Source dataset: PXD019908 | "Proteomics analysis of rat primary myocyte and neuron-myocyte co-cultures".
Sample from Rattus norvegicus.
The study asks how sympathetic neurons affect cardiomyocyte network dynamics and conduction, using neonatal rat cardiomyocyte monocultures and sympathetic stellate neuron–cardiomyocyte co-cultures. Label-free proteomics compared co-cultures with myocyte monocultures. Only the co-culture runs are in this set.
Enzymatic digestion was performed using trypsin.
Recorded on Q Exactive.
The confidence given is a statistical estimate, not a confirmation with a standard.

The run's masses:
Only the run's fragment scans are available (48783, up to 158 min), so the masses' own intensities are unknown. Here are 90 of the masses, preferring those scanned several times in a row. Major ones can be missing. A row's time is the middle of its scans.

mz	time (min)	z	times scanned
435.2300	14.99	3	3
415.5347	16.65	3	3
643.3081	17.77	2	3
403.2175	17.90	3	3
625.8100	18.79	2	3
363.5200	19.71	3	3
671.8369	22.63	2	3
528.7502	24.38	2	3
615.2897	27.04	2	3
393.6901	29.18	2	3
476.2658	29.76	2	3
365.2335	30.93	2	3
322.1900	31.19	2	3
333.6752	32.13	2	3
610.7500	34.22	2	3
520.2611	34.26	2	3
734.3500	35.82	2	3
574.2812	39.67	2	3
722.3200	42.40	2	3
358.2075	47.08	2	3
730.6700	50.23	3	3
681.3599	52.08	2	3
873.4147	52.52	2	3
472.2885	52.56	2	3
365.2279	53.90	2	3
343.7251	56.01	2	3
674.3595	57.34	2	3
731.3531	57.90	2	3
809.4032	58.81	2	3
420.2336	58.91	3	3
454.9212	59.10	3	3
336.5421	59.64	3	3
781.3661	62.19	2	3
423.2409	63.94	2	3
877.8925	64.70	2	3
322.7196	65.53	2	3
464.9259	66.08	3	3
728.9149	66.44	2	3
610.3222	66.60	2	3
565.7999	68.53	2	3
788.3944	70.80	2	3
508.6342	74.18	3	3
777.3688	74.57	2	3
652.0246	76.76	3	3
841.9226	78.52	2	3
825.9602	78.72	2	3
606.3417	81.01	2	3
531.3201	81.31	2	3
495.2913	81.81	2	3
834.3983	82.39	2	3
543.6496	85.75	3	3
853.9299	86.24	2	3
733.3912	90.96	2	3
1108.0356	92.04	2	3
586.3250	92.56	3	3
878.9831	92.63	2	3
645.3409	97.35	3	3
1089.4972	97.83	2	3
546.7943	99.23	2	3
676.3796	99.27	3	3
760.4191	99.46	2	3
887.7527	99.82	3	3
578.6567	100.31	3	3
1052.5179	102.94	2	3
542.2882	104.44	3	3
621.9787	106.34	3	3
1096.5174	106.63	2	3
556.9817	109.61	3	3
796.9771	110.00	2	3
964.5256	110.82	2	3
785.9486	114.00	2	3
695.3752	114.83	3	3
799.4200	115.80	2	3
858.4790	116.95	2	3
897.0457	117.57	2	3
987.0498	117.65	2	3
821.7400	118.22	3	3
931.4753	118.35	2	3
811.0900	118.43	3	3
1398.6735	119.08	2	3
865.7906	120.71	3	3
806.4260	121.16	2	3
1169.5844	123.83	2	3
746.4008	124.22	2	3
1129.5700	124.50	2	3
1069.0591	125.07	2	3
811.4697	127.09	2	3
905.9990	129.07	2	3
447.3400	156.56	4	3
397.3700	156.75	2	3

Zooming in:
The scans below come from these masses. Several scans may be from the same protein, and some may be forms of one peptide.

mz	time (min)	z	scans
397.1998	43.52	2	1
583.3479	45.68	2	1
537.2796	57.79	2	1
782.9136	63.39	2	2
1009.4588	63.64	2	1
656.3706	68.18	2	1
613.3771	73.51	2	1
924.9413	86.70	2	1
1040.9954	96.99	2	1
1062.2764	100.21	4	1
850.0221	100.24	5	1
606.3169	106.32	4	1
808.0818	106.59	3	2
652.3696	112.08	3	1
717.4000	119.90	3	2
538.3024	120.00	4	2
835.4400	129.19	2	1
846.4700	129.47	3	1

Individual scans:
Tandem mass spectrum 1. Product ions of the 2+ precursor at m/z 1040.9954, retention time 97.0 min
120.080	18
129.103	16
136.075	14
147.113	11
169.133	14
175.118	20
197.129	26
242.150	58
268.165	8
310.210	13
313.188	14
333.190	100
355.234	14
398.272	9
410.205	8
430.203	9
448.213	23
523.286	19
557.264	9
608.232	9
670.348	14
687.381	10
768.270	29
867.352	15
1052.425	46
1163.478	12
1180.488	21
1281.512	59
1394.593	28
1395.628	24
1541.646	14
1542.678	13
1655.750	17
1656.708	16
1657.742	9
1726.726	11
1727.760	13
Peak labels: 120.08 is F immonium; 175.12 is y1; 242.15 is b3; 333.19 is y3; 355.23 is b4; 430.20 is y4-H2O; 448.21 is y4; 523.29 is b6-NH3; 670.35 is b7-NH3; 687.38 is b7; 768.27 is y6; 867.35 is y7; 1052.43 is y9; 1163.48 is y10-NH3; 1180.49 is y10; 1281.51 is y11; 1394.59 is y12; 1655.75 is y14
Leading candidate: GALLANFLTQGQVC[+57.0215]C[+57.0215]N[+0.9840]GTR
Assignment confidence: high, 99%
Protein: 4-trimethylaminobutyraldehyde dehydrogenase (Aldh9a1, Q9JLJ3)

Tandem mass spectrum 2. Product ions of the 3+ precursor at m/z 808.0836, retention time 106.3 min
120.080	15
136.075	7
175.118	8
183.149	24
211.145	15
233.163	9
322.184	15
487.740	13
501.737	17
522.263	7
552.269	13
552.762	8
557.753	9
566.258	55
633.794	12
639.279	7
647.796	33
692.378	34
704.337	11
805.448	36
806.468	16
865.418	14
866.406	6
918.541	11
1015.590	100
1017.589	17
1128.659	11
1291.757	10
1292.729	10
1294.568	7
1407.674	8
Peak labels: 120.08 is F immonium; 136.08 is Y immonium; 175.12 is y1; 183.15 is internal-LP-CO; 211.15 is internal-LP; 322.18 is y2; 501.74 is b9++; 522.26 is y4; 557.75 is b10-NH3++; 566.26 is b10++; 639.28 is b11-NH3++; 647.80 is b11++; 692.38 is y6; 704.34 is b12++; 805.45 is y7; 865.42 is b8; 918.54 is y8; 1015.59 is y9; 1128.66 is y10; 1291.76 is y11; 1294.57 is b11; 1407.67 is b12
Leading candidate: IANDHSLNHEYLPILGLAEFR
Assignment confidence: high, 99%
Protein: Aspartate aminotransferase, cytoplasmic (Got1, P13221)

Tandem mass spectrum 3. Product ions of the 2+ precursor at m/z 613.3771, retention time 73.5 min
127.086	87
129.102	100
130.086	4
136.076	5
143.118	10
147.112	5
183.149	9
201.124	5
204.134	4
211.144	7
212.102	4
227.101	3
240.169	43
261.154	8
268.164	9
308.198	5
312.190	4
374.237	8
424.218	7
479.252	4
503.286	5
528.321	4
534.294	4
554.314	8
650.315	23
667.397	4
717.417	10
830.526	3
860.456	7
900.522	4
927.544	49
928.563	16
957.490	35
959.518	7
Peak labels: 129.10 is y1-H2O; 130.09 is y1-NH3; 143.12 is a2; 147.11 is y1; 204.13 is y2; 261.15 is y3; 312.19 is internal-PIT; 374.24 is y4; 503.29 is y5; 528.32 is y10++; 554.31 is internal-PITLE; 667.40 is internal-PITLEL; 717.42 is y7; 927.54 is y9
Leading candidate: GIKPITLELGGK
Assignment confidence: high, 99%
Protein: 4-trimethylaminobutyraldehyde dehydrogenase (Aldh9a1, Q9JLJ3)

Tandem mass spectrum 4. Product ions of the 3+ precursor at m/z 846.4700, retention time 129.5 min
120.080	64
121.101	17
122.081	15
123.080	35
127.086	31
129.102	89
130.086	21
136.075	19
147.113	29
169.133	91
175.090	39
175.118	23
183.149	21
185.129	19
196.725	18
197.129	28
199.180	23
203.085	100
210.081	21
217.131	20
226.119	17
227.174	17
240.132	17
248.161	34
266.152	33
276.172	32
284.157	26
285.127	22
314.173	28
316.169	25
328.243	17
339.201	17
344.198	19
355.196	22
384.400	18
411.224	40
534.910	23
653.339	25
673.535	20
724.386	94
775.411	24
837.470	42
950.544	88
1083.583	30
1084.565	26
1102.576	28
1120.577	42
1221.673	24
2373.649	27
Peak labels: 120.08 is F immonium; 129.10 is y1-H2O; 130.09 is y1-NH3; 136.08 is Y immonium; 147.11 is y1; 169.13 is internal-PV-CO; 175.09 is a2; 185.13 is internal-AL; 197.13 is internal-PV; 199.18 is internal-LL-CO; 203.09 is b2; 227.17 is internal-LL; 248.16 is y2; 276.17 is internal-FK; 314.17 is internal-LAE; 316.17 is b3; 355.20 is internal-PVSA; 411.22 is y3; 653.34 is y5; 724.39 is y6; 775.41 is b7; 837.47 is y7; 950.54 is y8; 1102.58 is b10-H2O; 1120.58 is b10
Leading candidate: AMIFKPSPFTPVSALLLAEIYTK
Assignment confidence: high, 99%
Protein: 4-trimethylaminobutyraldehyde dehydrogenase (Aldh9a1, Q9JLJ3)

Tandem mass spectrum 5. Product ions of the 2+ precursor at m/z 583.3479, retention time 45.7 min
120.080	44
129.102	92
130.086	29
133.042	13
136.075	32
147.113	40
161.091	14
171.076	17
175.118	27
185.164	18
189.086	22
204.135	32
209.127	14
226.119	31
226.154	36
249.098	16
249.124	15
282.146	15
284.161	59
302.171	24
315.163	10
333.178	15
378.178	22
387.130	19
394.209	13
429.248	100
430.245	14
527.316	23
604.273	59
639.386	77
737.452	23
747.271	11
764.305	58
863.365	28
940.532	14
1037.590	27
Peak labels: 129.10 is y1-H2O; 130.09 is y1-NH3; 147.11 is y1; 204.14 is y2; 209.13 is b2-NH3; 226.15 is b2; 284.16 is internal-TTV-H2O; 302.17 is internal-TTV; 315.16 is y3-NH3; 429.25 is y4; 527.32 is b5; 639.39 is y6; 737.45 is b7; 940.53 is y9; 1037.59 is y10
Leading candidate: KPTTVPLPQGK
Assignment confidence: high, 99%
Protein: SEC63 homolog, protein translocation regulator (Sec63, A0A8I5ZYJ9)

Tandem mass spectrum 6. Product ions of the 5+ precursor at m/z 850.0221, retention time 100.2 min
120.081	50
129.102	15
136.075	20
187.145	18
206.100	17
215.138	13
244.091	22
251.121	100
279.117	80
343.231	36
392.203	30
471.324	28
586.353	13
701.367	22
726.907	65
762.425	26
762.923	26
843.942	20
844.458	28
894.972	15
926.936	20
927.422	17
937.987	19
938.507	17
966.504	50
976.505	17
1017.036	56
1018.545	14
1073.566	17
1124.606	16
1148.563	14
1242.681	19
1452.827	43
Peak labels: 120.08 is F immonium; 129.10 is y1-H2O; 136.08 is Y immonium; 187.15 is internal-TI-CO; 215.14 is internal-TI; 244.09 is internal-NE; 251.12 is a2; 279.12 is b2; 343.23 is y3; 392.20 is b3; 471.32 is y4; 586.35 is y5; 726.91 is y13++; 762.43 is y14++; 762.92 is y14++ iso1; 843.94 is y15++; 926.94 is b16++; 937.99 is y17++; 966.50 is y18++; 976.51 is b8; 1017.04 is y19++; 1073.57 is y20++; 1148.56 is b10; 1242.68 is y11; 1452.83 is y13
Leading candidate: MFILDKVEGDTC[+57.0215]SLNEFTITGSTYAPIGEVQKDDKPVK
Assignment confidence: fairly high, 90%
Protein: Sarcoplasmic/endoplasmic reticulum calcium ATPase 2 (Atp2a2, P11507)

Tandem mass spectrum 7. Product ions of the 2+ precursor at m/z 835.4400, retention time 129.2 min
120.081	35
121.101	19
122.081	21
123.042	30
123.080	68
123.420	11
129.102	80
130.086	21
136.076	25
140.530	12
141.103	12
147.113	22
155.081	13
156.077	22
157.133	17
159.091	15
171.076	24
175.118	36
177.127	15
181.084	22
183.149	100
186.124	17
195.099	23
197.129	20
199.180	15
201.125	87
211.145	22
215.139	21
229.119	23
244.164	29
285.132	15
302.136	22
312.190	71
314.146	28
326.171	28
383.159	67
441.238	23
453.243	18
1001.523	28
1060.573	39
Peak labels: none made
Leading candidate: no reliable match

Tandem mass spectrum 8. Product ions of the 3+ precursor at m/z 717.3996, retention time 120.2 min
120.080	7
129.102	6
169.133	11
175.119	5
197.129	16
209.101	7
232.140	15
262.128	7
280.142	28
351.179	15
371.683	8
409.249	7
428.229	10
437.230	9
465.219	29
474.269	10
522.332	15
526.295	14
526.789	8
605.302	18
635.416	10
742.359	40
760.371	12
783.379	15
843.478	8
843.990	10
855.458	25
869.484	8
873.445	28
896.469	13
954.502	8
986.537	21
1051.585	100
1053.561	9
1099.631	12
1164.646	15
Peak labels: 169.13 is internal-PV-CO; 175.12 is y1; 197.13 is internal-PV; 209.10 is internal-AH; 232.14 is y2; 262.13 is b3-H2O; 280.14 is b3; 351.18 is b4; 371.68 is y6++; 428.23 is y7++; 437.23 is b9++; 465.22 is b5; 474.27 is y4; 526.30 is y9++; 605.30 is y5; 742.36 is y6; 760.37 is b8; 843.48 is y15++; 855.46 is y7; 873.45 is b9; 954.50 is y8; 986.54 is b10; 1051.59 is y9; 1099.63 is b11; 1164.65 is y10
Leading candidate: AAHANPPTLLLPVIHMLEGR
Assignment confidence: high, 99%
Protein: Mannosyl-oligosaccharide glucosidase (Mogs, O88941)

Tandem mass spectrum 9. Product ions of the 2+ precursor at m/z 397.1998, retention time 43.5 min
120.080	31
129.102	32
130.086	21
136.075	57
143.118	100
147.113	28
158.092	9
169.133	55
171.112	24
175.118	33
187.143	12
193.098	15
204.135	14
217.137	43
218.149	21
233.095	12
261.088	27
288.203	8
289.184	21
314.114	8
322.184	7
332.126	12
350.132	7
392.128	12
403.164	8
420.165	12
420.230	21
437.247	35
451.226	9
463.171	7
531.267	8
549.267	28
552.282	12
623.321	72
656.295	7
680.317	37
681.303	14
Peak labels: 129.10 is y1-H2O; 130.09 is y1-NH3; 147.11 is y1; 217.14 is a2; 218.15 is y2; 289.18 is y3; 314.11 is internal-EMA-H2O; 332.13 is internal-EMA; 392.13 is internal-MEM; 403.16 is internal-EMAA; 420.23 is y4; 463.17 is internal-MEMA; 531.27 is y5-H2O; 549.27 is y5; 680.32 is y6
Leading candidate: IMEMAAK
Assignment confidence: high, 99%
Protein: 4-trimethylaminobutyraldehyde dehydrogenase (Aldh9a1, Q9JLJ3)

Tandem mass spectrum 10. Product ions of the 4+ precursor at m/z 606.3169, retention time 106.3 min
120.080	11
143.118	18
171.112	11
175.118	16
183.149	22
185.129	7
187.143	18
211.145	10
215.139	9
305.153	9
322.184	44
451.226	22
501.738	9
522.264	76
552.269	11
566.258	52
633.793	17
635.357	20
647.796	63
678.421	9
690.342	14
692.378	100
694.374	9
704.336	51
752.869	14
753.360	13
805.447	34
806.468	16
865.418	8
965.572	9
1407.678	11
The same neutral mass as scan 2, at another charge and at about the same time. Recurring here: that scan's b11++, b12, b12++, y1, y2, y4, y6 and y7.
Peak labels: 120.08 is F immonium; 143.12 is internal-LG-CO; 171.11 is internal-LG; 175.12 is y1; 183.15 is internal-LP-CO; 185.13 is b2; 211.15 is internal-LP; 322.18 is y2; 451.23 is y3; 501.74 is b9++; 522.26 is y4; 566.26 is b10++; 635.36 is y5; 647.80 is b11++; 692.38 is y6; 704.34 is b12++; 752.87 is b13++; 805.45 is y7; 865.42 is b8; 1407.68 is b12
Leading candidate: IANDHSLNHEYLPILGLAEFR
Assignment confidence: high, 99%
Protein: Aspartate aminotransferase, cytoplasmic (Got1, P13221)

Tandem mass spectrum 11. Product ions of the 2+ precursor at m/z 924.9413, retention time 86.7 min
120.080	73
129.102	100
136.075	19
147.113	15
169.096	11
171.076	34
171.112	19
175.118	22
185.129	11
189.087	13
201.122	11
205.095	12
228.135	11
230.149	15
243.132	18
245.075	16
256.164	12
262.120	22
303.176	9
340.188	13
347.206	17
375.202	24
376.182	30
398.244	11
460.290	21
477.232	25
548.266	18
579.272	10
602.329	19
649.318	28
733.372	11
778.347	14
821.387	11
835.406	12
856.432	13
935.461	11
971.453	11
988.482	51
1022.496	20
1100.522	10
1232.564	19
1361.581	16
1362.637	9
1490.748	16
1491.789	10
Peak labels: 120.08 is F immonium; 171.11 is b2; 262.12 is internal-GFG; 340.19 is internal-EPL; 347.21 is a4; 375.20 is b4; 376.18 is y3; 477.23 is y4; 548.27 is y5; 649.32 is y6; 778.35 is y7; 971.45 is y9-NH3; 988.48 is y9; 1100.52 is y10-NH3; 1232.56 is y11; 1361.58 is y12
Leading candidate: LGFGLEDEPLETATKDN
Assignment confidence: high, 99%
Protein: Erlin-2 (Erlin2, B5DEH2)

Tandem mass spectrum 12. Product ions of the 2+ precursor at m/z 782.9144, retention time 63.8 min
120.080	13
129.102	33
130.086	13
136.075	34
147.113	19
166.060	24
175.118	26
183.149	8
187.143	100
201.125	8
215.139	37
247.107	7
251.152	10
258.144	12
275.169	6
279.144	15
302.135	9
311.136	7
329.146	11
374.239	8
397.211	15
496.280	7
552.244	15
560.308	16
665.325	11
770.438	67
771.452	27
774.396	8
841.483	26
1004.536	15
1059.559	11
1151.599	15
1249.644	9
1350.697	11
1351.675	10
Peak labels: 129.10 is y1-H2O; 130.09 is y1-NH3; 136.08 is Y immonium; 147.11 is y1; 187.14 is a2; 215.14 is b2; 258.14 is y2-NH3; 275.17 is y2; 374.24 is y3; 397.21 is internal-PIGE; 560.31 is y5; 770.44 is y7; 774.40 is precursor-NH3++; 841.48 is y8; 1004.54 is y9; 1249.64 is y12; 1350.70 is y13
Leading candidate: TITGSTYAPIGEVQK
Assignment confidence: high, 99%
Protein: Sarcoplasmic/endoplasmic reticulum calcium ATPase 2 (Atp2a2, P11507)

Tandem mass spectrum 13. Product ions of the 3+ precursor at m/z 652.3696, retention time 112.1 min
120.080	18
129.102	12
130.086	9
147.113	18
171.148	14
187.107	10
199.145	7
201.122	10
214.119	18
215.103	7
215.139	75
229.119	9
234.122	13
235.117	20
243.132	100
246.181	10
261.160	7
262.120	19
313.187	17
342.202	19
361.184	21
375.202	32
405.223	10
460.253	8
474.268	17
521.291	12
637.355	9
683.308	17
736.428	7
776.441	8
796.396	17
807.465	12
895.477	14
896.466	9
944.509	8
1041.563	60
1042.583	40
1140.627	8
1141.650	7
Peak labels: 120.08 is F immonium; 129.10 is y1-H2O; 130.09 is y1-NH3; 147.11 is y1; 171.15 is internal-VV-CO; 199.15 is internal-VV; 201.12 is internal-EV-CO; 214.12 is internal-VN; 215.14 is a2; 229.12 is internal-EV; 234.12 is internal-NF-CO; 235.12 is internal-PH; 243.13 is b2; 246.18 is y2; 261.16 is internal-FL; 262.12 is internal-NF; 313.19 is internal-VVN; 342.20 is b3; 375.20 is internal-NFL; 405.22 is internal-VPHA; 460.25 is internal-VVNF; 474.27 is internal-VNFL; 521.29 is y9++; 637.36 is y5; 736.43 is y6; 807.47 is y7; 944.51 is y8; 1041.56 is y9; 1140.63 is y10
Leading candidate: IEVVNFLVPHAVYDIVK
Assignment confidence: high, 99%
Protein: Erlin-2 (Erlin2, B5DEH2)

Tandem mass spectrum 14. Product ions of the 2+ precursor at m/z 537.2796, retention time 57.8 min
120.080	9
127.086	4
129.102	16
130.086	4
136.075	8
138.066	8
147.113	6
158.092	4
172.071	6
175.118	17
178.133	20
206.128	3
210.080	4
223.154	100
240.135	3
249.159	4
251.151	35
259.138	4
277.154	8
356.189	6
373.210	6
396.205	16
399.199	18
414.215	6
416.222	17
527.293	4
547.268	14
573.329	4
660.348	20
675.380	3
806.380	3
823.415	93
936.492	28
Peak labels: 136.08 is Y immonium; 158.09 is y1-NH3; 175.12 is y1; 223.15 is a2; 249.16 is internal-IY-CO; 251.15 is b2; 277.15 is internal-IY; 396.21 is b3-H2O; 399.20 is y4-NH3; 414.22 is b3; 416.22 is y4; 527.29 is b4; 547.27 is y5; 660.35 is y6; 806.38 is y7-NH3; 823.42 is y7; 936.49 is y8
Leading candidate: HIYLMPSGR
Assignment confidence: high, 99%
Protein: Aspartate aminotransferase, cytoplasmic (Got1, P13221)

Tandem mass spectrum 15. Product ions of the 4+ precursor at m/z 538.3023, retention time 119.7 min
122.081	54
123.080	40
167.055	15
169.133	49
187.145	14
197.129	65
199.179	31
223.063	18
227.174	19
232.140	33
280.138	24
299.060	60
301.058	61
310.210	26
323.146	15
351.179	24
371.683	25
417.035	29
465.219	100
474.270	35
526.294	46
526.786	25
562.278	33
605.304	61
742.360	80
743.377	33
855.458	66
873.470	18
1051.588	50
Same neutral mass as scan 8, in a different charge state and at about the same time. Shared peaks include that scan's y2, y4, y5, y6, y6++, y7, y9 and y9++.
Peak labels: 169.13 is internal-PV-CO; 197.13 is internal-PV; 232.14 is y2; 280.14 is b3; 323.15 is internal-HAN; 351.18 is b4; 371.68 is y6++; 465.22 is b5; 474.27 is y4; 526.29 is y9++; 562.28 is b6; 605.30 is y5; 742.36 is y6; 855.46 is y7; 873.47 is b9; 1051.59 is y9
Leading candidate: AAHANPPTLLLPVIHMLEGR
Assignment confidence: high, 99%
Protein: Mannosyl-oligosaccharide glucosidase (Mogs, O88941)

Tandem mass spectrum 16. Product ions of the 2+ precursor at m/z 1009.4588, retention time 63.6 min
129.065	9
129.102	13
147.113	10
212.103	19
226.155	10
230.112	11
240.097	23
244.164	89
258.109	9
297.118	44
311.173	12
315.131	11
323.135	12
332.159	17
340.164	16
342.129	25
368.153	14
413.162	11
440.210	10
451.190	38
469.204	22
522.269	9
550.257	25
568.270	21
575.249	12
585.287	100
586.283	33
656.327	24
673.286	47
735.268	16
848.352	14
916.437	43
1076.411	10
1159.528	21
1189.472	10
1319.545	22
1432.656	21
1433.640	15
Peak labels: 129.07 is internal-GA; 129.10 is y1-H2O; 147.11 is y1; 226.16 is y2-H2O; 230.11 is a2; 240.10 is b2-H2O; 244.16 is y2; 258.11 is b2; 297.12 is b3-H2O; 315.13 is b3; 332.16 is internal-PYA; 342.13 is internal-PED; 368.15 is b4-H2O; 469.20 is b5-H2O; 568.27 is b6-H2O; 585.29 is y5; 586.28 is b6; 656.33 is y6; 673.29 is internal-PYAPED; 916.44 is b9; 1159.53 is y11; 1319.55 is y12; 1432.66 is y13; 1433.64 is b14
Leading candidate: EQGATVLC[+57.0215]GGEPYAPEDPK
Assignment confidence: high, 99%
Protein: 4-trimethylaminobutyraldehyde dehydrogenase (Aldh9a1, Q9JLJ3)

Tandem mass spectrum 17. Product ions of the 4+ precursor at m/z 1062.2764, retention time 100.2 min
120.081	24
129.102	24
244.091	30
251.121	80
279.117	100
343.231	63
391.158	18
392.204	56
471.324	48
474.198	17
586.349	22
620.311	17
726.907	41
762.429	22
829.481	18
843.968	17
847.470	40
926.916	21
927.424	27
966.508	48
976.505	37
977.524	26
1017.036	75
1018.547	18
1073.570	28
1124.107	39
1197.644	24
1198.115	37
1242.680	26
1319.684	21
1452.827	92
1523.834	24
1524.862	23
The same neutral mass as scan 6, in a different charge state and at about the same time. Shared peaks include that scan's y5, y11, y13, y13++, y14++, y18++, y19++ and y20++.
Peak labels: 120.08 is F immonium; 129.10 is y1-H2O; 244.09 is internal-NE; 251.12 is a2; 279.12 is b2; 343.23 is y3; 391.16 is internal-NEF; 392.20 is b3; 471.32 is y4; 586.35 is y5; 620.31 is b5; 726.91 is y13++; 762.43 is y14++; 829.48 is y7; 843.97 is y15++; 847.47 is b7; 926.92 is b16++; 927.42 is b16++ iso1; 966.51 is y18++; 976.51 is b8; 1017.04 is y19++; 1073.57 is y20++; 1124.11 is y21++; 1197.64 is y22++; 1242.68 is y11; 1452.83 is y13; 1523.83 is y14
Leading candidate: MFILDKVEGDTC[+57.0215]SLNEFTITGSTYAPIGEVQKDDKPVK
Assignment confidence: fairly high, 90%
Protein: Sarcoplasmic/endoplasmic reticulum calcium ATPase 2 (Atp2a2, P11507)

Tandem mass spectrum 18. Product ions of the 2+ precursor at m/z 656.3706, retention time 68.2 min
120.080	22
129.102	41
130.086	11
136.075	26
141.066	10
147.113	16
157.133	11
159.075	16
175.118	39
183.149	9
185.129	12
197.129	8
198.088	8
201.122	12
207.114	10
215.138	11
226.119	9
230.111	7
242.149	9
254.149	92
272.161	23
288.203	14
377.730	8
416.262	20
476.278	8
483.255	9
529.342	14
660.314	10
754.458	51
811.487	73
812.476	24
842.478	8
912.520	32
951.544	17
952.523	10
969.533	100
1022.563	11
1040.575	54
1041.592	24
Peak labels: 141.07 is b2-H2O; 157.13 is internal-LA-CO; 159.08 is b2; 175.12 is y1; 185.13 is internal-LA; 197.13 is internal-TL-H2O; 215.14 is internal-TL; 226.12 is internal-PQ; 230.11 is internal-AGT; 242.15 is internal-QL; 254.15 is b3-H2O; 272.16 is b3; 288.20 is y2; 377.73 is y6++; 416.26 is y3; 476.28 is y9-H2O++; 483.26 is b6-H2O; 529.34 is y4; 754.46 is y6; 811.49 is y7; 912.52 is y8; 951.54 is y9-H2O; 952.52 is y9-NH3; 969.53 is y9; 1022.56 is y10-H2O; 1040.58 is y10
Leading candidate: GTLAGTGPQLQLR
Assignment confidence: high, 99%
Protein: G protein-coupled receptor 39 (Gpr39, A0A8J8Y1V6)

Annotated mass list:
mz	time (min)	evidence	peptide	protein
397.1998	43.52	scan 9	IMEMAAK	Aldh9a1
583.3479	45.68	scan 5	KPTTVPLPQGK	Sec63
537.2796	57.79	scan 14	HIYLMPSGR	Got1
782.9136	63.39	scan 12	TITGSTYAPIGEVQK	Atp2a2
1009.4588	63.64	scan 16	EQGATVLC[+57.0215]GGEPYAPEDPK	Aldh9a1
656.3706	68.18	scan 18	GTLAGTGPQLQLR	Gpr39
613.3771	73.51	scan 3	GIKPITLELGGK	Aldh9a1
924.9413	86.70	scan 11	LGFGLEDEPLETATKDN	Erlin2
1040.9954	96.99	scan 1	GALLANFLTQGQVC[+57.0215]C[+57.0215]N[+0.9840]GTR	Aldh9a1
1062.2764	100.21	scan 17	MFILDKVEGDTC[+57.0215]SLNEFTITGSTYAPIGEVQKDDKPVK	Atp2a2
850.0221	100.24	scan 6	MFILDKVEGDTC[+57.0215]SLNEFTITGSTYAPIGEVQKDDKPVK	Atp2a2
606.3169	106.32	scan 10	IANDHSLNHEYLPILGLAEFR	Got1
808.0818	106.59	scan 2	IANDHSLNHEYLPILGLAEFR	Got1
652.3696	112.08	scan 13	IEVVNFLVPHAVYDIVK	Erlin2
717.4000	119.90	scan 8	AAHANPPTLLLPVIHMLEGR	Mogs
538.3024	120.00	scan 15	AAHANPPTLLLPVIHMLEGR	Mogs
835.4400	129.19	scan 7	unknown	-
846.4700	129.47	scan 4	AMIFKPSPFTPVSALLLAEIYTK	Aldh9a1

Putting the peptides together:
- Scans 1, 3, 4, 9 and 16: 5 peptides of 4-trimethylaminobutyraldehyde dehydrogenase (Aldh9a1, Q9JLJ3). These scans cover residues 176-198, 240-258, 275-293 and 348-366 of its 494 residues.
- Scans 2, 10 and 14: 2 peptides of Aspartate aminotransferase, cytoplasmic (Got1, P13221). These scans cover residues 61-81 and 379-387 of its 413 residues.
- Scans 6, 12 and 17: 2 peptides of Sarcoplasmic/endoplasmic reticulum calcium ATPase 2 (Atp2a2, P11507). These scans cover residues 366-403 of its 1043 residues.
- Scans 11 and 13: 2 peptides of Erlin-2 (Erlin2, B5DEH2). These scans cover residues 89-105 and 323-339 of its 339 residues.